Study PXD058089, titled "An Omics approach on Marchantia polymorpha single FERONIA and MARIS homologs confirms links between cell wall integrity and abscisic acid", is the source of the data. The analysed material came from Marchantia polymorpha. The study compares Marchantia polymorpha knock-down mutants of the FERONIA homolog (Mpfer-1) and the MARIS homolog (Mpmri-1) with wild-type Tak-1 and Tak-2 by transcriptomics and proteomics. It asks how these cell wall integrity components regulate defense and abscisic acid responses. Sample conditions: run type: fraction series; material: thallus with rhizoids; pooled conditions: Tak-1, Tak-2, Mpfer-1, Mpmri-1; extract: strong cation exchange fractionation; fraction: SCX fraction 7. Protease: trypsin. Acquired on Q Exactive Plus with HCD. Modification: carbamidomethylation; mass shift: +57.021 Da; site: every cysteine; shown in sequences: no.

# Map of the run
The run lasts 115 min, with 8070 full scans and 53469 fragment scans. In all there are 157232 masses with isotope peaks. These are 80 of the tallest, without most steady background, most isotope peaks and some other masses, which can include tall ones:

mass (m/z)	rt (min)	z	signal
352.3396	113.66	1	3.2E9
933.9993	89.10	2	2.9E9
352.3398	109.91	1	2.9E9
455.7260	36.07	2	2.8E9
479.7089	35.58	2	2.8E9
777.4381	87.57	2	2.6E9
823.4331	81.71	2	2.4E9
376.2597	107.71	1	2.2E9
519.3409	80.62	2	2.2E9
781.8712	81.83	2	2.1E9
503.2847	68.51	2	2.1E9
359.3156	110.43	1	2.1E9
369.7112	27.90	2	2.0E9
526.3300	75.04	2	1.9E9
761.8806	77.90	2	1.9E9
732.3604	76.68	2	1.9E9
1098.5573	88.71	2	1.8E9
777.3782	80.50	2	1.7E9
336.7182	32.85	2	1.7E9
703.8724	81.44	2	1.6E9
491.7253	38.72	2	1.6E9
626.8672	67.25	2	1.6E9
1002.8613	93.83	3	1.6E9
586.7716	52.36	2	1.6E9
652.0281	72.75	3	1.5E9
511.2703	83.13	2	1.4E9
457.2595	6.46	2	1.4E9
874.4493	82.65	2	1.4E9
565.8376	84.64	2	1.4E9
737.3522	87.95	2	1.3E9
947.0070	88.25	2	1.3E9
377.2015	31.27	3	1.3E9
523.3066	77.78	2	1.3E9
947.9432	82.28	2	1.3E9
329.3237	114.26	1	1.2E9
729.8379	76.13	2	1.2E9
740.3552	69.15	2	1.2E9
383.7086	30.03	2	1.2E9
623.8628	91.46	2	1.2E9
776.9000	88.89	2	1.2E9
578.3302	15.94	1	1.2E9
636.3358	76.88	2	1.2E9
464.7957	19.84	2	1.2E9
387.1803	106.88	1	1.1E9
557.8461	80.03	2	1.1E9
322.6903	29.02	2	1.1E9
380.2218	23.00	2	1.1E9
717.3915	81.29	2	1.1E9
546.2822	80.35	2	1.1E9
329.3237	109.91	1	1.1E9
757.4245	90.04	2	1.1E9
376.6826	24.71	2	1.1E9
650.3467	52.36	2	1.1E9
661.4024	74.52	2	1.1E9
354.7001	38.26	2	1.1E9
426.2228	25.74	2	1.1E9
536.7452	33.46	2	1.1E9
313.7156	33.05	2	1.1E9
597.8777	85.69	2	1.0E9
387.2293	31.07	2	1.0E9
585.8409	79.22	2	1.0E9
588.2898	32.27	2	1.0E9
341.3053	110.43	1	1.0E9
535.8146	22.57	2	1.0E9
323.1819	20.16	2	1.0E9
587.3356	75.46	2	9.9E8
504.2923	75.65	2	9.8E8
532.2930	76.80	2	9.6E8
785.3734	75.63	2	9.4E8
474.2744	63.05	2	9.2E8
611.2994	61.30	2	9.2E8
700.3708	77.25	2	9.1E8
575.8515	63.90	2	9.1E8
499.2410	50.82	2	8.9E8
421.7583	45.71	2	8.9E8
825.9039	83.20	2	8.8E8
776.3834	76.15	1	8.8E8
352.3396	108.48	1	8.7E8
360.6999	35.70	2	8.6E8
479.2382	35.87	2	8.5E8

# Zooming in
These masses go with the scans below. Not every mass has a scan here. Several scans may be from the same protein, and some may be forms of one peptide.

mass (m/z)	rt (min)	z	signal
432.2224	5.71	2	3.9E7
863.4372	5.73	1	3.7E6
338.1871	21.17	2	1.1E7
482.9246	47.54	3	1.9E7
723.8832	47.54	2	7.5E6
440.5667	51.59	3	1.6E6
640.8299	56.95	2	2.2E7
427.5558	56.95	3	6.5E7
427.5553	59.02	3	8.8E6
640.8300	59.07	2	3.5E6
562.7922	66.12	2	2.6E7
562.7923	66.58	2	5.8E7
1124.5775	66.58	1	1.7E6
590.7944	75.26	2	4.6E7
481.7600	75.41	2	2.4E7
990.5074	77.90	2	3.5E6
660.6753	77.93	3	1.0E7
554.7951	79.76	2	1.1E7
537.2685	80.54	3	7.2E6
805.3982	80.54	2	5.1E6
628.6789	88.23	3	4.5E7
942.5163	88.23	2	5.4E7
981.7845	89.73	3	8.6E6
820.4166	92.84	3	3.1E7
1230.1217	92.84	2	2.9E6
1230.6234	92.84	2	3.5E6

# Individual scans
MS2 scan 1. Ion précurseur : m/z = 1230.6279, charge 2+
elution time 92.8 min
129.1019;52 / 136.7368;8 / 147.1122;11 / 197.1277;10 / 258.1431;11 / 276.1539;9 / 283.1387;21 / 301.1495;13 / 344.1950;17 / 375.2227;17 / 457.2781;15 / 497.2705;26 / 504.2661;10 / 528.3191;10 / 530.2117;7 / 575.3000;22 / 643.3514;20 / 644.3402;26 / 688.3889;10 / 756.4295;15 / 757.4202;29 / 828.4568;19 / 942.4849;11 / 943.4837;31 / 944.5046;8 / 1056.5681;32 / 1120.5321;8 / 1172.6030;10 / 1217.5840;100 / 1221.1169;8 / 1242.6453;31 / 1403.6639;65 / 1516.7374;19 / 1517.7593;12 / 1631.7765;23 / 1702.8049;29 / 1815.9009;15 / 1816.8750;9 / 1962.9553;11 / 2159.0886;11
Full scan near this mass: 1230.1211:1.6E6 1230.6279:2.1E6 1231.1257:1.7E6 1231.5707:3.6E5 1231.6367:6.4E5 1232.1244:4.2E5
Match: DGKPVFLADIWPSSEEIAEVEK selected as M+1 [99%]
From: aconitate hydratase (AXG93_1409s1050, A0A176WHX0)
Peaks accounted for:
129.1019;52 (y1-H2O) / 136.7368;8 (unassigned) / 147.1122;11 (y1) / 197.1277;10 (int PV) / 258.1431;11 (y2-H2O) / 276.1539;9 (y2) / 283.1387;21 (b3-H2O) / 301.1495;13 (b3) / 344.1950;17 (int PVF) / 375.2227;17 (y3) / 457.2781;15 (int PVFL) / 497.2705;26 (b5) / 504.2661;10 (y4) / 528.3191;10 (int PVFLA) / 530.2117;7 (unassigned) / 575.3000;22 (y5) / 643.3514;20 (unassigned) / 644.3402;26 (b6) / 688.3889;10 (y6) / 756.4295;15 (unassigned) / 757.4202;29 (b7) / 828.4568;19 (b8) / 942.4849;11 (unassigned) / 943.4837;31 (b9) / 944.5046;8 (unassigned) / 1056.5681;32 (b10) / 1120.5321;8 (y10) / 1172.6030;10 (y21^2+) / 1217.5840;100 (y11) / 1221.1169;8 (prec-H2O^2+) / 1242.6453;31 (b11) / 1403.6639;65 (y12) / 1516.7374;19 (y13) / 1517.7593;12 (unassigned) / 1631.7765;23 (y14) / 1702.8049;29 (y15) / 1815.9009;15 (y16) / 1816.8750;9 (unassigned) / 1962.9553;11 (y17) / 2159.0886;11 (y19)

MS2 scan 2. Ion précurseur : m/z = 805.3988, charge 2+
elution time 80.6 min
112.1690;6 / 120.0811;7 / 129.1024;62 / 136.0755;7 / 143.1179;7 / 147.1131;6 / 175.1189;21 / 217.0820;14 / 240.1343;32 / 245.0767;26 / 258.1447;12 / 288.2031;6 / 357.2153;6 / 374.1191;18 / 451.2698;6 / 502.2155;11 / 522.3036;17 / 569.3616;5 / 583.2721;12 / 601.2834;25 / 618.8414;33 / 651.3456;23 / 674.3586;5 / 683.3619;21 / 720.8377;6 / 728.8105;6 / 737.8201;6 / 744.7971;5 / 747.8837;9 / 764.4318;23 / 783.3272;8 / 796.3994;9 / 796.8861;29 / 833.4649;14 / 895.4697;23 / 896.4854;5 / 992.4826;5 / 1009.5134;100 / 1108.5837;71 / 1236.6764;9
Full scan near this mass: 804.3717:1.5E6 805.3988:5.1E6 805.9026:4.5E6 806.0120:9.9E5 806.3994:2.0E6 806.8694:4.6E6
Match: DEEKVNMIEAYLR [99%]
From: aconitate hydratase (AXG93_1409s1050, A0A176WHX0)
Peaks accounted for:
112.1690;6 (unassigned) / 120.0811;7 (unassigned) / 129.1024;62 (unassigned) / 136.0755;7 (Y immonium) / 143.1179;7 (unassigned) / 147.1131;6 (unassigned) / 175.1189;21 (y1) / 217.0820;14 (a2) / 240.1343;32 (int EK-H2O) / 245.0767;26 (b2) / 258.1447;12 (int EK) / 288.2031;6 (y2) / 357.2153;6 (int EKV) / 374.1191;18 (b3) / 451.2698;6 (y3) / 502.2155;11 (b4) / 522.3036;17 (y4) / 569.3616;5 (unassigned) / 583.2721;12 (b5-H2O) / 601.2834;25 (b5) / 618.8414;33 (y10^2+) / 651.3456;23 (y5) / 674.3586;5 (y11-H2O^2+) / 683.3619;21 (y11^2+) / 720.8377;6 (unassigned) / 728.8105;6 (unassigned) / 737.8201;6 (unassigned) / 744.7971;5 (unassigned) / 747.8837;9 (y12^2+) / 764.4318;23 (y6) / 783.3272;8 (unassigned) / 796.3994;9 (prec-H2O^2+) / 796.8861;29 (prec-NH3^2+) / 833.4649;14 (unassigned) / 895.4697;23 (y7) / 896.4854;5 (unassigned) / 992.4826;5 (y8-NH3) / 1009.5134;100 (y8) / 1108.5837;71 (y9) / 1236.6764;9 (y10)

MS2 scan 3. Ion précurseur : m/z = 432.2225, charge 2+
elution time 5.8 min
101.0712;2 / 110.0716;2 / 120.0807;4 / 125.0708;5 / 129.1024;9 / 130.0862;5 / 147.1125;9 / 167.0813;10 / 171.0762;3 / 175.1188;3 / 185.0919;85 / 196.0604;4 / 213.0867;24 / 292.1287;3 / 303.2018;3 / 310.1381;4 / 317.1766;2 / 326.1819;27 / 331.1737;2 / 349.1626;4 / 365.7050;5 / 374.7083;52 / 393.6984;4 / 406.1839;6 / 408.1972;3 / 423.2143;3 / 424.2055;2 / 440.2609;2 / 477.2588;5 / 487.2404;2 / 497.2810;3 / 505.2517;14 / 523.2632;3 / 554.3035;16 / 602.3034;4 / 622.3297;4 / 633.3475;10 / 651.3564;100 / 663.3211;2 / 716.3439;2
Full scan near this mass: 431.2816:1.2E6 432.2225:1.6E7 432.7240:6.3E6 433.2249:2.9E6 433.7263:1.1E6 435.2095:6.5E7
Match: DPPGGHGVK [99%]
From: aconitate hydratase (AXG93_1409s1050, A0A176WHX0)
Peaks accounted for:
101.0712;2 (unassigned) / 110.0716;2 (H immonium) / 120.0807;4 (unassigned) / 125.0708;5 (unassigned) / 129.1024;9 (y1-H2O) / 130.0862;5 (y1-NH3) / 147.1125;9 (y1) / 167.0813;10 (unassigned) / 171.0762;3 (unassigned) / 175.1188;3 (unassigned) / 185.0919;85 (a2) / 196.0604;4 (unassigned) / 213.0867;24 (b2) / 292.1287;3 (b3-H2O) / 303.2018;3 (y3) / 310.1381;4 (b3) / 317.1766;2 (unassigned) / 326.1819;27 (y7^2+) / 331.1737;2 (unassigned) / 349.1626;4 (int PGGH) / 365.7050;5 (unassigned) / 374.7083;52 (y8^2+) / 393.6984;4 (unassigned) / 406.1839;6 (int PGGHG) / 408.1972;3 (unassigned) / 423.2143;3 (prec-H2O^2+) / 424.2055;2 (unassigned) / 440.2609;2 (y4) / 477.2588;5 (unassigned) / 487.2404;2 (unassigned) / 497.2810;3 (y5) / 505.2517;14 (int PGGHGV) / 523.2632;3 (unassigned) / 554.3035;16 (y6) / 602.3034;4 (unassigned) / 622.3297;4 (unassigned) / 633.3475;10 (unassigned) / 651.3564;100 (y7) / 663.3211;2 (unassigned) / 716.3439;2 (unassigned)

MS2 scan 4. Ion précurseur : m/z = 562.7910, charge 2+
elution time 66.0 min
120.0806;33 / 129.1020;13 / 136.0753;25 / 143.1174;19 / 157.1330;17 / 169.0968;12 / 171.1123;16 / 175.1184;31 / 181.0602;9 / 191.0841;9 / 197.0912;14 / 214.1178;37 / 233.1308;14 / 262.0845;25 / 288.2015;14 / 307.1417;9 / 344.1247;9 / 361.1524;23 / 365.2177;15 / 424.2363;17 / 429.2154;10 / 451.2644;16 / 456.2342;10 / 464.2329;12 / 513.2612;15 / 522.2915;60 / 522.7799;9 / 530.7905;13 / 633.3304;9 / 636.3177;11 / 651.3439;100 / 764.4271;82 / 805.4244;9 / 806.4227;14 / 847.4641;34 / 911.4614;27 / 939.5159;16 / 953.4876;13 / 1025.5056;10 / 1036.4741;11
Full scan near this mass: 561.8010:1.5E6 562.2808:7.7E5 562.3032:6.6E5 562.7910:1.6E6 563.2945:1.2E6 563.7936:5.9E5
Compared with scan 2, the neutral mass is about 485.22 Da lighter. Recurring here: that scan's y1, y2, y3, y5 and y6.
Match: VNM[+15.9949]IEAYLR [99%]
From: aconitate hydratase (AXG93_1409s1050, A0A176WHX0)
Peaks accounted for:
120.0806;33 (unassigned) / 129.1020;13 (unassigned) / 136.0753;25 (Y immonium) / 143.1174;19 (unassigned) / 157.1330;17 (unassigned) / 169.0968;12 (unassigned) / 171.1123;16 (unassigned) / 175.1184;31 (y1) / 181.0602;9 (unassigned) / 191.0841;9 (unassigned) / 197.0912;14 (b2-NH3) / 214.1178;37 (b2) / 233.1308;14 (unassigned) / 262.0845;25 (int NM[+15.9949]) / 288.2015;14 (y2) / 307.1417;9 (unassigned) / 344.1247;9 (b3-NH3) / 361.1524;23 (b3) / 365.2177;15 (unassigned) / 424.2363;17 (y7-CH4SO^2+) / 429.2154;10 (unassigned) / 451.2644;16 (y3) / 456.2342;10 (y7^2+) / 464.2329;12 (unassigned) / 513.2612;15 (y8^2+) / 522.2915;60 (unassigned) / 522.7799;9 (unassigned) / 530.7905;13 (prec-CH4SO^2+) / 633.3304;9 (y5-H2O) / 636.3177;11 (unassigned) / 651.3439;100 (y5) / 764.4271;82 (y6) / 805.4244;9 (unassigned) / 806.4227;14 (unassigned) / 847.4641;34 (y7-CH4SO) / 911.4614;27 (y7) / 939.5159;16 (unassigned) / 953.4876;13 (unassigned) / 1025.5056;10 (y8) / 1036.4741;11 (unassigned)

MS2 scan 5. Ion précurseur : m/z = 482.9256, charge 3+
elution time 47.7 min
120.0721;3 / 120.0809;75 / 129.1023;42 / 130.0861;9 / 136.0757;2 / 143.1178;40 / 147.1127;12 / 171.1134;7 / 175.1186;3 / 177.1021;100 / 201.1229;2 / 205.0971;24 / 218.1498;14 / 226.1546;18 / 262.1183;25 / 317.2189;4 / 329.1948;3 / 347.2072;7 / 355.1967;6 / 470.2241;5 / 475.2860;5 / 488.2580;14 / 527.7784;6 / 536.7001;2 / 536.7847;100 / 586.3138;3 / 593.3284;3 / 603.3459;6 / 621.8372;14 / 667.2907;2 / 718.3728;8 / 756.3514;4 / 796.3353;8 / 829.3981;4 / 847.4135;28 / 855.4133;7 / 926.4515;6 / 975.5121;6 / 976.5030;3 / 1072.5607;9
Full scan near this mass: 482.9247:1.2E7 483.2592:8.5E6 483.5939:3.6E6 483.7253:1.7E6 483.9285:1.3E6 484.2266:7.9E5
Match: GFGIPKEDQGTVAK [99%]
From: aconitate hydratase (AXG93_1409s1050, A0A176WHX0)
Peaks accounted for:
120.0721;3 (unassigned) / 120.0809;75 (F immonium) / 129.1023;42 (y1-H2O) / 130.0861;9 (y1-NH3) / 136.0757;2 (unassigned) / 143.1178;40 (int GI-CO) / 147.1127;12 (y1) / 171.1134;7 (int GI) / 175.1186;3 (unassigned) / 177.1021;100 (a2) / 201.1229;2 (y2-NH3) / 205.0971;24 (b2) / 218.1498;14 (y2) / 226.1546;18 (int PK) / 262.1183;25 (b3) / 317.2189;4 (y3) / 329.1948;3 (unassigned) / 347.2072;7 (unassigned) / 355.1967;6 (int PKE) / 470.2241;5 (int PKED) / 475.2860;5 (y5) / 488.2580;14 (y9^2+) / 527.7784;6 (y10-H2O^2+) / 536.7001;2 (unassigned) / 536.7847;100 (y10^2+) / 586.3138;3 (y6-NH3) / 593.3284;3 (y11^2+) / 603.3459;6 (y6) / 621.8372;14 (y12^2+) / 667.2907;2 (unassigned) / 718.3728;8 (y7) / 756.3514;4 (unassigned) / 796.3353;8 (unassigned) / 829.3981;4 (y8-H2O) / 847.4135;28 (y8) / 855.4133;7 (unassigned) / 926.4515;6 (unassigned) / 975.5121;6 (y9) / 976.5030;3 (unassigned) / 1072.5607;9 (y10)

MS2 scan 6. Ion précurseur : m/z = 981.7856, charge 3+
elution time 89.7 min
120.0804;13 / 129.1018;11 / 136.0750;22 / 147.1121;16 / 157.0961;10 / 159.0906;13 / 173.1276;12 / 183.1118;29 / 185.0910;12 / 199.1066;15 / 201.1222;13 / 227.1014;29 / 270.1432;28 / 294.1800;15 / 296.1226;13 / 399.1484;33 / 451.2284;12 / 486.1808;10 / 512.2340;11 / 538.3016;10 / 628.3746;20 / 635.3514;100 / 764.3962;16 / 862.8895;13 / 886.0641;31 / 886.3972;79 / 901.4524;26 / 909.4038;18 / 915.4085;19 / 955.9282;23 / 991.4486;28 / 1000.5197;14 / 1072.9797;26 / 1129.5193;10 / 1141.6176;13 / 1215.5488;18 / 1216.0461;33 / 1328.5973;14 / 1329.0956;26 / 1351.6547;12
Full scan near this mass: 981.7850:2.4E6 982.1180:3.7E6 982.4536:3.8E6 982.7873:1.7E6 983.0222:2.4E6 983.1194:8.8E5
Match: LSSPEGDLYAWDEESTYVHEPPFFK [99%]
From: aconitate hydratase (AXG93_1409s1050, A0A176WHX0)
Peaks accounted for:
120.0804;13 (F immonium) / 129.1018;11 (y1-H2O) / 136.0750;22 (Y immonium) / 147.1121;16 (y1) / 157.0961;10 (int SP-CO) / 159.0906;13 (W immonium) / 173.1276;12 (a2) / 183.1118;29 (b2-H2O) / 185.0910;12 (int SP) / 199.1066;15 (int PE-CO) / 201.1222;13 (b2) / 227.1014;29 (int PE) / 270.1432;28 (b3-H2O) / 294.1800;15 (y2) / 296.1226;13 (unassigned) / 399.1484;33 (int PEGD) / 451.2284;12 (y7^2+) / 486.1808;10 (unassigned) / 512.2340;11 (int PEGDL) / 538.3016;10 (y4) / 628.3746;20 (unassigned) / 635.3514;100 (y5) / 764.3962;16 (y6) / 862.8895;13 (y14^2+) / 886.0641;31 (y22^3+) / 886.3972;79 (y22^3+ iso1) / 901.4524;26 (y7) / 909.4038;18 (unassigned) / 915.4085;19 (unassigned) / 955.9282;23 (y15^2+) / 991.4486;28 (y16^2+) / 1000.5197;14 (y8) / 1072.9797;26 (y17^2+) / 1129.5193;10 (y18^2+) / 1141.6176;13 (unassigned) / 1215.5488;18 (y20^2+) / 1216.0461;33 (y20^2+ iso1) / 1328.5973;14 (y22^2+) / 1329.0956;26 (y22^2+ iso1) / 1351.6547;12 (y11)

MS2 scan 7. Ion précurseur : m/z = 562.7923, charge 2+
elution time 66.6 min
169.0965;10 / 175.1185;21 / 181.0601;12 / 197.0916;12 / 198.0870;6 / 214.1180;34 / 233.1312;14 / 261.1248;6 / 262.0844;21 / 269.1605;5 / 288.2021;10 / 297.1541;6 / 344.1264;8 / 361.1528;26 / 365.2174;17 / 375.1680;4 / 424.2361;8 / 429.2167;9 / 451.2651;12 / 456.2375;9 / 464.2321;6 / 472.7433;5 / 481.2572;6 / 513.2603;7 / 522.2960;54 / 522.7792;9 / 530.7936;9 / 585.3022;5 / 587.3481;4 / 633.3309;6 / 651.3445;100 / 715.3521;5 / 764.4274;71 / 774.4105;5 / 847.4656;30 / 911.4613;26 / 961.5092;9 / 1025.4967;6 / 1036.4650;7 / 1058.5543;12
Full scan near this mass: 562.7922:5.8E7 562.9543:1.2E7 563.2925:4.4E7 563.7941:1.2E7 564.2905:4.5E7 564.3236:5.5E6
Same precursor as scan 4. Shared peaks include scan 4's y2, y3, y5, y6, y7, y7^2+, y8 and y8^2+.
Match: VNM[+15.9949]IEAYLR [99%]
From: aconitate hydratase (AXG93_1409s1050, A0A176WHX0)
Peaks accounted for:
169.0965;10 (unassigned) / 175.1185;21 (y1) / 181.0601;12 (unassigned) / 197.0916;12 (b2-NH3) / 198.0870;6 (unassigned) / 214.1180;34 (b2) / 233.1312;14 (int M[+15.9949]I-CO) / 261.1248;6 (int M[+15.9949]I) / 262.0844;21 (int NM[+15.9949]) / 269.1605;5 (unassigned) / 288.2021;10 (y2) / 297.1541;6 (b3-CH4SO) / 344.1264;8 (b3-NH3) / 361.1528;26 (b3) / 365.2174;17 (unassigned) / 375.1680;4 (int NM[+15.9949]I) / 424.2361;8 (y7-CH4SO^2+) / 429.2167;9 (unassigned) / 451.2651;12 (y3) / 456.2375;9 (y7^2+) / 464.2321;6 (unassigned) / 472.7433;5 (unassigned) / 481.2572;6 (y8-CH4SO^2+) / 513.2603;7 (y8^2+) / 522.2960;54 (unassigned) / 522.7792;9 (unassigned) / 530.7936;9 (prec-CH4SO^2+) / 585.3022;5 (unassigned) / 587.3481;4 (unassigned) / 633.3309;6 (y5-H2O) / 651.3445;100 (y5) / 715.3521;5 (unassigned) / 764.4274;71 (y6) / 774.4105;5 (unassigned) / 847.4656;30 (y7-CH4SO) / 911.4613;26 (y7) / 961.5092;9 (y8-CH4SO) / 1025.4967;6 (y8) / 1036.4650;7 (unassigned) / 1058.5543;12 (unassigned)

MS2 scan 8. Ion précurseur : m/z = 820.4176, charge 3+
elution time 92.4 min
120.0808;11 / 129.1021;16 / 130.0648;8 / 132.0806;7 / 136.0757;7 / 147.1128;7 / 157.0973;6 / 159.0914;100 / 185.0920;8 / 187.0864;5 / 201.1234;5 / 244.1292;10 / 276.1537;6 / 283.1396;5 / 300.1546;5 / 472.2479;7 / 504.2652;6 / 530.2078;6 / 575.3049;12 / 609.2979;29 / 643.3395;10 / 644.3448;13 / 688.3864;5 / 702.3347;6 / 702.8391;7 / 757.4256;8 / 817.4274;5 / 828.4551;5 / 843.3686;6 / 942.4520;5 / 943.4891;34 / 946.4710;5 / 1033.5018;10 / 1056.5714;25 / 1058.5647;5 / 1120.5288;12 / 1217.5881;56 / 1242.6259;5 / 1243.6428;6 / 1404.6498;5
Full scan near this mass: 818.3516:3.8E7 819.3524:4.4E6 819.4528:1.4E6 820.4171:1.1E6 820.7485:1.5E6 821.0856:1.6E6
Match: DGKPVFLADIWPSSEEIAEVEK [99%]
From: aconitate hydratase (AXG93_1409s1050, A0A176WHX0)
Peaks accounted for:
120.0808;11 (F immonium) / 129.1021;16 (y1-H2O) / 130.0648;8 (unassigned) / 132.0806;7 (unassigned) / 136.0757;7 (unassigned) / 147.1128;7 (y1) / 157.0973;6 (int PS-CO) / 159.0914;100 (W immonium) / 185.0920;8 (int PS) / 187.0864;5 (unassigned) / 201.1234;5 (unassigned) / 244.1292;10 (unassigned) / 276.1537;6 (y2) / 283.1396;5 (b3-H2O) / 300.1546;5 (int LAD) / 472.2479;7 (b9^2+) / 504.2652;6 (y4) / 530.2078;6 (int PSSEE) / 575.3049;12 (y5) / 609.2979;29 (y11^2+) / 643.3395;10 (int PVFLAD) / 644.3448;13 (b6) / 688.3864;5 (y6) / 702.3347;6 (y12^2+) / 702.8391;7 (y12^2+ iso1) / 757.4256;8 (b7) / 817.4274;5 (y7) / 828.4551;5 (b8) / 843.3686;6 (unassigned) / 942.4520;5 (unassigned) / 943.4891;34 (b9) / 946.4710;5 (y8) / 1033.5018;10 (y9) / 1056.5714;25 (b10) / 1058.5647;5 (unassigned) / 1120.5288;12 (y10) / 1217.5881;56 (y11) / 1242.6259;5 (unassigned) / 1243.6428;6 (unassigned) / 1404.6498;5 (unassigned)

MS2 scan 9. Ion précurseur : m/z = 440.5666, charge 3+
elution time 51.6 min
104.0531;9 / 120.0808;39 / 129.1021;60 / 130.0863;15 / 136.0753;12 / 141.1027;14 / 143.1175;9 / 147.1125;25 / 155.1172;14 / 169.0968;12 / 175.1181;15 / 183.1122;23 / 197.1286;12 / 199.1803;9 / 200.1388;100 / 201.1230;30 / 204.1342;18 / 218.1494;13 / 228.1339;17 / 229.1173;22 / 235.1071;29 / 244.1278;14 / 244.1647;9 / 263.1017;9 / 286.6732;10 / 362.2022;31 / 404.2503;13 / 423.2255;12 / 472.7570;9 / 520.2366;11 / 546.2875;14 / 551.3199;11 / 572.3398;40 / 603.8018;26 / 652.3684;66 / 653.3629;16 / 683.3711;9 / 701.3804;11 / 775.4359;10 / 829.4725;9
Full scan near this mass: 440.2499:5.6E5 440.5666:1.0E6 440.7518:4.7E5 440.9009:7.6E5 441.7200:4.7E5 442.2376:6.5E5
Match: IDFDKEPIGTGK [99%]
From: aconitate hydratase (AXG93_1409s1050, A0A176WHX0)
Peaks accounted for:
104.0531;9 (unassigned) / 120.0808;39 (F immonium) / 129.1021;60 (y1-H2O) / 130.0863;15 (y1-NH3) / 136.0753;12 (unassigned) / 141.1027;14 (unassigned) / 143.1175;9 (unassigned) / 147.1125;25 (y1) / 155.1172;14 (unassigned) / 169.0968;12 (unassigned) / 175.1181;15 (unassigned) / 183.1122;23 (unassigned) / 197.1286;12 (unassigned) / 199.1803;9 (unassigned) / 200.1388;100 (unassigned) / 201.1230;30 (a2) / 204.1342;18 (y2) / 218.1494;13 (unassigned) / 228.1339;17 (unassigned) / 229.1173;22 (b2) / 235.1071;29 (unassigned) / 244.1278;14 (unassigned) / 244.1647;9 (unassigned) / 263.1017;9 (unassigned) / 286.6732;10 (y6^2+) / 362.2022;31 (y4) / 404.2503;13 (unassigned) / 423.2255;12 (unassigned) / 472.7570;9 (y9^2+) / 520.2366;11 (int FDKE) / 546.2875;14 (y10^2+) / 551.3199;11 (unassigned) / 572.3398;40 (y6) / 603.8018;26 (y11^2+) / 652.3684;66 (unassigned) / 653.3629;16 (unassigned) / 683.3711;9 (y7-H2O) / 701.3804;11 (y7) / 775.4359;10 (unassigned) / 829.4725;9 (y8)

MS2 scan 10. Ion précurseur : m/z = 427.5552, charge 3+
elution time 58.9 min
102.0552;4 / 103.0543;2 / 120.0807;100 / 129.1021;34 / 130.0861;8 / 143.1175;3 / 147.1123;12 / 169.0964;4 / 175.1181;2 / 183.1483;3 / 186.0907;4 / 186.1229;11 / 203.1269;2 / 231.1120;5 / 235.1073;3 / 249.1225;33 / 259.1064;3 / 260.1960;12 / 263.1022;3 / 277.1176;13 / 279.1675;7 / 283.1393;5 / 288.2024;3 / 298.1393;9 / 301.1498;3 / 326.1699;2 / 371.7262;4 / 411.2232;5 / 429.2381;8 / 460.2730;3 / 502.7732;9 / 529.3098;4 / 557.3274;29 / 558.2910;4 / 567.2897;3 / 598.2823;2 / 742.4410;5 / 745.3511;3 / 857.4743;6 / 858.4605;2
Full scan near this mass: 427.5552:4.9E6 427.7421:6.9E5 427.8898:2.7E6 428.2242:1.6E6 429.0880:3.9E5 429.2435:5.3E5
Match: FEFN[+0.9840]GKPAELK [99%]
From: aconitate hydratase (AXG93_1409s1050, A0A176WHX0)
Peaks accounted for:
102.0552;4 (E immonium) / 103.0543;2 (unassigned) / 120.0807;100 (F immonium) / 129.1021;34 (y1-H2O) / 130.0861;8 (y1-NH3) / 143.1175;3 (unassigned) / 147.1123;12 (y1) / 169.0964;4 (int PA) / 175.1181;2 (unassigned) / 183.1483;3 (unassigned) / 186.0907;4 (unassigned) / 186.1229;11 (int GK) / 203.1269;2 (unassigned) / 231.1120;5 (unassigned) / 235.1073;3 (int FN[+0.9840]-CO) / 249.1225;33 (a2) / 259.1064;3 (b2-H2O) / 260.1960;12 (y2) / 263.1022;3 (int FN[+0.9840]) / 277.1176;13 (b2) / 279.1675;7 (y5^2+) / 283.1393;5 (unassigned) / 288.2024;3 (unassigned) / 298.1393;9 (int PAE) / 301.1498;3 (int N[+0.9840]GK) / 326.1699;2 (unassigned) / 371.7262;4 (y7^2+) / 411.2232;5 (int PAEL) / 429.2381;8 (y8^2+) / 460.2730;3 (y4) / 502.7732;9 (y9^2+) / 529.3098;4 (unassigned) / 557.3274;29 (y5) / 558.2910;4 (y10-H2O^2+) / 567.2897;3 (y10^2+) / 598.2823;2 (unassigned) / 742.4410;5 (y7) / 745.3511;3 (unassigned) / 857.4743;6 (y8) / 858.4605;2 (unassigned)

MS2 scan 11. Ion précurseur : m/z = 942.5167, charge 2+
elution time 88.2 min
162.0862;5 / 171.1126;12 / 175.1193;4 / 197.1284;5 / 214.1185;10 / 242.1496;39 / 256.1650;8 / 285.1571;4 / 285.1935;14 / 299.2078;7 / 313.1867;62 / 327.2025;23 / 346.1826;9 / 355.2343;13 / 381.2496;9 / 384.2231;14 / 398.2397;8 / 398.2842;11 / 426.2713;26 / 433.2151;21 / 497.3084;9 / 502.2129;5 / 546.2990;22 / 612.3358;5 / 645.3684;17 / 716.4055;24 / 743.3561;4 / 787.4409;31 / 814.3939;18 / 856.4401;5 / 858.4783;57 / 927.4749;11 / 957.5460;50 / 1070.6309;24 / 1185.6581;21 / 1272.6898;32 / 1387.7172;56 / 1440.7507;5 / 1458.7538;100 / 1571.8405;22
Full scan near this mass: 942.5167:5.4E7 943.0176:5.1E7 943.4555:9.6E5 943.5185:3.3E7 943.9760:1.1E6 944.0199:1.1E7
Match: VAAAIADSDIVAAAVLSGNR [99%]
From: aconitate hydratase (AXG93_1409s1050, A0A176WHX0)
Peaks accounted for:
162.0862;5 (unassigned) / 171.1126;12 (b2) / 175.1193;4 (y1) / 197.1284;5 (unassigned) / 214.1185;10 (int AAA) / 242.1496;39 (b3) / 256.1650;8 (int AAI) / 285.1571;4 (unassigned) / 285.1935;14 (a4) / 299.2078;7 (unassigned) / 313.1867;62 (b4) / 327.2025;23 (int AAAI) / 346.1826;9 (y3) / 355.2343;13 (int IVAA) / 381.2496;9 (unassigned) / 384.2231;14 (unassigned) / 398.2397;8 (unassigned) / 398.2842;11 (unassigned) / 426.2713;26 (b5) / 433.2151;21 (y4) / 497.3084;9 (b6) / 502.2129;5 (unassigned) / 546.2990;22 (y5) / 612.3358;5 (b7) / 645.3684;17 (y6) / 716.4055;24 (y7) / 743.3561;4 (unassigned) / 787.4409;31 (y8) / 814.3939;18 (b9) / 856.4401;5 (unassigned) / 858.4783;57 (y9) / 927.4749;11 (b10) / 957.5460;50 (y10) / 1070.6309;24 (y11) / 1185.6581;21 (y12) / 1272.6898;32 (y13) / 1387.7172;56 (y14) / 1440.7507;5 (y15-H2O) / 1458.7538;100 (y15) / 1571.8405;22 (y16)

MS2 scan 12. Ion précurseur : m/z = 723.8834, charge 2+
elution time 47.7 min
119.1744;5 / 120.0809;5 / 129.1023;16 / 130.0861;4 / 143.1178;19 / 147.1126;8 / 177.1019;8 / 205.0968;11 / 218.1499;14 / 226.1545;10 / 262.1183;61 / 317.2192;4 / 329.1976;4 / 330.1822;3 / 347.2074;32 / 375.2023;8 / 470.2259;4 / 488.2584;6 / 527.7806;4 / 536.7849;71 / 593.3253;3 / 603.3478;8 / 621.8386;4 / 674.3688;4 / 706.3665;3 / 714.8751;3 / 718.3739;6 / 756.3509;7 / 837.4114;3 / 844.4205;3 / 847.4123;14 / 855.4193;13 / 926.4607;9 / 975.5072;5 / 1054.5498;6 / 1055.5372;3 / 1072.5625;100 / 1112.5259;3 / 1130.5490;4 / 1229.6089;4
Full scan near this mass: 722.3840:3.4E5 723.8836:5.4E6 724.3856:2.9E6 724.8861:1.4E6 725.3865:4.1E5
The same neutral mass as scan 5, at another charge and at about the same time. Shared peaks include that scan's y7, y8, y9, y9^2+, y10, y10^2+, y11^2+ and y12^2+.
Match: GFGIPKEDQGTVAK [99%]
From: aconitate hydratase (AXG93_1409s1050, A0A176WHX0)
Peaks accounted for:
119.1744;5 (unassigned) / 120.0809;5 (F immonium) / 129.1023;16 (y1-H2O) / 130.0861;4 (y1-NH3) / 143.1178;19 (unassigned) / 147.1126;8 (y1) / 177.1019;8 (a2) / 205.0968;11 (b2) / 218.1499;14 (y2) / 226.1545;10 (int PK) / 262.1183;61 (b3) / 317.2192;4 (y3) / 329.1976;4 (unassigned) / 330.1822;3 (unassigned) / 347.2074;32 (a4) / 375.2023;8 (b4) / 470.2259;4 (int PKED) / 488.2584;6 (y9^2+) / 527.7806;4 (y10-H2O^2+) / 536.7849;71 (y10^2+) / 593.3253;3 (y11^2+) / 603.3478;8 (y6) / 621.8386;4 (y12^2+) / 674.3688;4 (unassigned) / 706.3665;3 (unassigned) / 714.8751;3 (prec-H2O^2+) / 718.3739;6 (y7) / 756.3509;7 (unassigned) / 837.4114;3 (unassigned) / 844.4205;3 (b8) / 847.4123;14 (y8) / 855.4193;13 (unassigned) / 926.4607;9 (unassigned) / 975.5072;5 (y9) / 1054.5498;6 (y10-H2O) / 1055.5372;3 (y10-NH3) / 1072.5625;100 (y10) / 1112.5259;3 (b11-H2O) / 1130.5490;4 (b11) / 1229.6089;4 (b12)

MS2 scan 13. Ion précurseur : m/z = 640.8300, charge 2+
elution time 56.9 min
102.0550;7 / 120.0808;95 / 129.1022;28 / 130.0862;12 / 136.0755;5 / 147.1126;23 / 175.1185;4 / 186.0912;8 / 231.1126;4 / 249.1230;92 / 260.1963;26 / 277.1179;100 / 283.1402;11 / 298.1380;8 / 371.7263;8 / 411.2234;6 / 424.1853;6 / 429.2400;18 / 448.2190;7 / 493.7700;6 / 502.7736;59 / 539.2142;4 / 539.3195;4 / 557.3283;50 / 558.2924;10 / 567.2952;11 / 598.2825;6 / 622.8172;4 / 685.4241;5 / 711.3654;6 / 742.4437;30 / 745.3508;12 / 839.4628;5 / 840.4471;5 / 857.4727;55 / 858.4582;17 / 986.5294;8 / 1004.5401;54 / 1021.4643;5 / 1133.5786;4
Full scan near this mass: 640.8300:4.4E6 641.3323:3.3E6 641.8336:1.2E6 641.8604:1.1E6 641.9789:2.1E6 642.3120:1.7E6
The same neutral mass as scan 10, at another charge, but 2 min earlier. Recurring here: that scan's y2, y5, y7, y7^2+, y8, y8^2+, y9^2+ and y10^2+.
Match: FEFN[+0.9840]GKPAELK [99%]
From: aconitate hydratase (AXG93_1409s1050, A0A176WHX0)
Peaks accounted for:
102.0550;7 (E immonium) / 120.0808;95 (F immonium) / 129.1022;28 (y1-H2O) / 130.0862;12 (y1-NH3) / 136.0755;5 (unassigned) / 147.1126;23 (y1) / 175.1185;4 (unassigned) / 186.0912;8 (unassigned) / 231.1126;4 (unassigned) / 249.1230;92 (a2) / 260.1963;26 (y2) / 277.1179;100 (b2) / 283.1402;11 (unassigned) / 298.1380;8 (int PAE) / 371.7263;8 (y7^2+) / 411.2234;6 (int PAEL) / 424.1853;6 (b3) / 429.2400;18 (y8^2+) / 448.2190;7 (int FN[+0.9840]GK) / 493.7700;6 (y9-H2O^2+) / 502.7736;59 (y9^2+) / 539.2142;4 (b4) / 539.3195;4 (y5-H2O) / 557.3283;50 (y5) / 558.2924;10 (y10-H2O^2+) / 567.2952;11 (y10^2+) / 598.2825;6 (unassigned) / 622.8172;4 (unassigned) / 685.4241;5 (y6) / 711.3654;6 (unassigned) / 742.4437;30 (y7) / 745.3508;12 (unassigned) / 839.4628;5 (y8-H2O) / 840.4471;5 (y8-NH3) / 857.4727;55 (y8) / 858.4582;17 (unassigned) / 986.5294;8 (y9-H2O) / 1004.5401;54 (y9) / 1021.4643;5 (b9) / 1133.5786;4 (y10)

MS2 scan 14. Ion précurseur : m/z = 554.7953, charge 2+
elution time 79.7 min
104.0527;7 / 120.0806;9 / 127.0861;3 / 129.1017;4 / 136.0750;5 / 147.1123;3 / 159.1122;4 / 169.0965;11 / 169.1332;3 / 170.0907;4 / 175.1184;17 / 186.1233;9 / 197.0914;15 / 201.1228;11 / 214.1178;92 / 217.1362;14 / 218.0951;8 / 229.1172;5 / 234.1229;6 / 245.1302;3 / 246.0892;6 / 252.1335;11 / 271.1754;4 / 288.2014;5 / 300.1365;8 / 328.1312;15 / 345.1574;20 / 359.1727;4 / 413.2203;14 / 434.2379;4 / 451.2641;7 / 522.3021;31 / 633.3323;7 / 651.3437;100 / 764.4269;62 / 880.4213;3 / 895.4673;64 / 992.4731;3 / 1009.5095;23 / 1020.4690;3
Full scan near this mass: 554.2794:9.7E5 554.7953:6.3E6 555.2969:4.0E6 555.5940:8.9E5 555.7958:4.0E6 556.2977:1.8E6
Against scan 4, the neutral mass is about 15.99 Da lighter. Recurring here: scan 4's b2, y1, y2, y3, y5 and y6. Shifted by that mass: that scan's b3 to 345.1574, y7 to 895.4673, y8 to 1009.5095.
Match: VNMIEAYLR [99%]
From: aconitate hydratase (AXG93_1409s1050, A0A176WHX0)
Peaks accounted for:
104.0527;7 (M immonium) / 120.0806;9 (unassigned) / 127.0861;3 (unassigned) / 129.1017;4 (unassigned) / 136.0750;5 (Y immonium) / 147.1123;3 (unassigned) / 159.1122;4 (unassigned) / 169.0965;11 (unassigned) / 169.1332;3 (unassigned) / 170.0907;4 (unassigned) / 175.1184;17 (y1) / 186.1233;9 (a2) / 197.0914;15 (b2-NH3) / 201.1228;11 (unassigned) / 214.1178;92 (b2) / 217.1362;14 (int MI-CO) / 218.0951;8 (int NM-CO) / 229.1172;5 (unassigned) / 234.1229;6 (unassigned) / 245.1302;3 (int MI) / 246.0892;6 (int NM) / 252.1335;11 (unassigned) / 271.1754;4 (y2-NH3) / 288.2014;5 (y2) / 300.1365;8 (unassigned) / 328.1312;15 (b3-NH3) / 345.1574;20 (b3) / 359.1727;4 (int NMI) / 413.2203;14 (unassigned) / 434.2379;4 (y3-NH3) / 451.2641;7 (y3) / 522.3021;31 (y4) / 633.3323;7 (y5-H2O) / 651.3437;100 (y5) / 764.4269;62 (y6) / 880.4213;3 (unassigned) / 895.4673;64 (y7) / 992.4731;3 (unassigned) / 1009.5095;23 (y8) / 1020.4690;3 (unassigned)

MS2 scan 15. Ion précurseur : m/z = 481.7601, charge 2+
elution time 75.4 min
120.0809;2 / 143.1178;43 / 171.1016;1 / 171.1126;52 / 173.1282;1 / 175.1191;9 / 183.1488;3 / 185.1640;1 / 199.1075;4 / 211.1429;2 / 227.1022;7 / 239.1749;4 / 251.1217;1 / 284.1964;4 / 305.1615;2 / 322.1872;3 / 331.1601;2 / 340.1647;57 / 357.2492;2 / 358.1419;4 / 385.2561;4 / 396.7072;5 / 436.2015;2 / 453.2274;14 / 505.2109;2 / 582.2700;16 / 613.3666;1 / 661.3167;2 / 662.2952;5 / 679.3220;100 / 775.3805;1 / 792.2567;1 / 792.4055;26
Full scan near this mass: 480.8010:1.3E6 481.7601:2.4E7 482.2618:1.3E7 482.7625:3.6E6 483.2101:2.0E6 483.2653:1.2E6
Match: AVLPEMFR [99%]
From: aconitate hydratase (AXG93_1409s1050, A0A176WHX0)
Peaks accounted for:
120.0809;2 (F immonium) / 143.1178;43 (a2) / 171.1016;1 (unassigned) / 171.1126;52 (b2) / 173.1282;1 (unassigned) / 175.1191;9 (y1) / 183.1488;3 (int LP-CO) / 185.1640;1 (unassigned) / 199.1075;4 (int PE-CO) / 211.1429;2 (int LP) / 227.1022;7 (int PE) / 239.1749;4 (unassigned) / 251.1217;1 (unassigned) / 284.1964;4 (b3) / 305.1615;2 (y2-NH3) / 322.1872;3 (y2) / 331.1601;2 (y5-H2O^2+) / 340.1647;57 (y5^2+) / 357.2492;2 (unassigned) / 358.1419;4 (int PEM) / 385.2561;4 (unassigned) / 396.7072;5 (y6^2+) / 436.2015;2 (y3-NH3) / 453.2274;14 (y3) / 505.2109;2 (int PEMF) / 582.2700;16 (y4) / 613.3666;1 (unassigned) / 661.3167;2 (y5-H2O) / 662.2952;5 (y5-NH3) / 679.3220;100 (y5) / 775.3805;1 (y6-NH3) / 792.2567;1 (unassigned) / 792.4055;26 (y6)

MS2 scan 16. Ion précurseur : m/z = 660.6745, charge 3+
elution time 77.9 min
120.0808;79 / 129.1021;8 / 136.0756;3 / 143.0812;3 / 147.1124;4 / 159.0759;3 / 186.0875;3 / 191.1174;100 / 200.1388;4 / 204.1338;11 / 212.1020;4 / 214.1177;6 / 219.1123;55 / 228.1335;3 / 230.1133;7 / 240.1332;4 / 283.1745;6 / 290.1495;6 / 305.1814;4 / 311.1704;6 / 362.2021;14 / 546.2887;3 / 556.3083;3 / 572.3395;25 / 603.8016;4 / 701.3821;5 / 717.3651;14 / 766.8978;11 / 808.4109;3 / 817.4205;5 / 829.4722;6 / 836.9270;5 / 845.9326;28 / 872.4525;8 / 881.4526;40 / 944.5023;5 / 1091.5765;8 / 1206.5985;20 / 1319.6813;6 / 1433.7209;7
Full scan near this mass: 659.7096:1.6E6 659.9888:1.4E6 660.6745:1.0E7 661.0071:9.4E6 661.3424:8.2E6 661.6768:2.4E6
Compared with scan 9, the neutral mass is about 660.32 Da heavier. Shared peaks include that scan's y1, y2, y4, y6, y7, y8, y10^2+ and y11^2+.
Match: AFAGTVNIDFDKEPIGTGK [99%]
From: aconitate hydratase (AXG93_1409s1050, A0A176WHX0)
Peaks accounted for:
120.0808;79 (F immonium) / 129.1021;8 (y1-H2O) / 136.0756;3 (unassigned) / 143.0812;3 (unassigned) / 147.1124;4 (y1) / 159.0759;3 (int GT) / 186.0875;3 (unassigned) / 191.1174;100 (a2) / 200.1388;4 (int NI-CO) / 204.1338;11 (y2) / 212.1020;4 (int AGT-H2O) / 214.1177;6 (int VN) / 219.1123;55 (b2) / 228.1335;3 (int NI) / 230.1133;7 (int AGT) / 240.1332;4 (unassigned) / 283.1745;6 (unassigned) / 290.1495;6 (b3) / 305.1814;4 (y3) / 311.1704;6 (unassigned) / 362.2021;14 (y4) / 546.2887;3 (y10^2+) / 556.3083;3 (unassigned) / 572.3395;25 (y6) / 603.8016;4 (y11^2+) / 701.3821;5 (y7) / 717.3651;14 (y13^2+) / 766.8978;11 (y14^2+) / 808.4109;3 (y15-H2O^2+) / 817.4205;5 (y15^2+) / 829.4722;6 (y8) / 836.9270;5 (y16-H2O^2+) / 845.9326;28 (y16^2+) / 872.4525;8 (y17-H2O^2+) / 881.4526;40 (y17^2+) / 944.5023;5 (y9) / 1091.5765;8 (y10) / 1206.5985;20 (y11) / 1319.6813;6 (y12) / 1433.7209;7 (y13)

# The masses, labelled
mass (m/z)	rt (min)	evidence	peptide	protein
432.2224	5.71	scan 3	DPPGGHGVK	aconitate hydratase (A0A176WHX0)
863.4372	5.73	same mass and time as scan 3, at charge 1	DPPGGHGVK	aconitate hydratase (A0A176WHX0)
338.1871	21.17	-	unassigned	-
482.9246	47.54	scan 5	GFGIPKEDQGTVAK	aconitate hydratase (A0A176WHX0)
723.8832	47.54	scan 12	GFGIPKEDQGTVAK	aconitate hydratase (A0A176WHX0)
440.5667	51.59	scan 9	IDFDKEPIGTGK	aconitate hydratase (A0A176WHX0)
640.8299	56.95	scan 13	FEFN[+0.9840]GKPAELK	aconitate hydratase (A0A176WHX0)
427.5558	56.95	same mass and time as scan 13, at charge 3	FEFN[+0.9840]GKPAELK	aconitate hydratase (A0A176WHX0)
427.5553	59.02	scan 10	FEFN[+0.9840]GKPAELK	aconitate hydratase (A0A176WHX0)
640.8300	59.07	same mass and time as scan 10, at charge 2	FEFN[+0.9840]GKPAELK	aconitate hydratase (A0A176WHX0)
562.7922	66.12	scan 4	VNM[+15.9949]IEAYLR	aconitate hydratase (A0A176WHX0)
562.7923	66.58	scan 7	VNM[+15.9949]IEAYLR	aconitate hydratase (A0A176WHX0)
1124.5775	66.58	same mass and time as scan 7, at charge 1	VNM[+15.9949]IEAYLR	aconitate hydratase (A0A176WHX0)
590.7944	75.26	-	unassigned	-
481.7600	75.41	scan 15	AVLPEMFR	aconitate hydratase (A0A176WHX0)
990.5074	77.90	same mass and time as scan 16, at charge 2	AFAGTVNIDFDKEPIGTGK	aconitate hydratase (A0A176WHX0)
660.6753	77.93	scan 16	AFAGTVNIDFDKEPIGTGK	aconitate hydratase (A0A176WHX0)
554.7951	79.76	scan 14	VNMIEAYLR	aconitate hydratase (A0A176WHX0)
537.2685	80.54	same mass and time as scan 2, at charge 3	DEEKVNMIEAYLR	aconitate hydratase (A0A176WHX0)
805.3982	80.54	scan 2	DEEKVNMIEAYLR	aconitate hydratase (A0A176WHX0)
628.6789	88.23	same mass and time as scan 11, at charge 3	VAAAIADSDIVAAAVLSGNR	aconitate hydratase (A0A176WHX0)
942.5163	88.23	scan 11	VAAAIADSDIVAAAVLSGNR	aconitate hydratase (A0A176WHX0)
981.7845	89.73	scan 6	LSSPEGDLYAWDEESTYVHEPPFFK	aconitate hydratase (A0A176WHX0)
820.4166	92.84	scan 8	DGKPVFLADIWPSSEEIAEVEK	aconitate hydratase (A0A176WHX0)
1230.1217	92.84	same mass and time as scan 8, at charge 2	DGKPVFLADIWPSSEEIAEVEK	aconitate hydratase (A0A176WHX0)
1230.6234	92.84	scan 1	DGKPVFLADIWPSSEEIAEVEK selected as M+1	aconitate hydratase (A0A176WHX0)

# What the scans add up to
- Scans 1, 2, 3, 4, 5, 6, 7, 8, 9, 10, 11, 12, 13, 14, 15 and 16: 11 peptides of aconitate hydratase (AXG93_1409s1050, A0A176WHX0). These scans cover residues 564-576, 639-663, 755-774, 799-839, 841-848, 864-888 and 893-901 of its 1132 residues.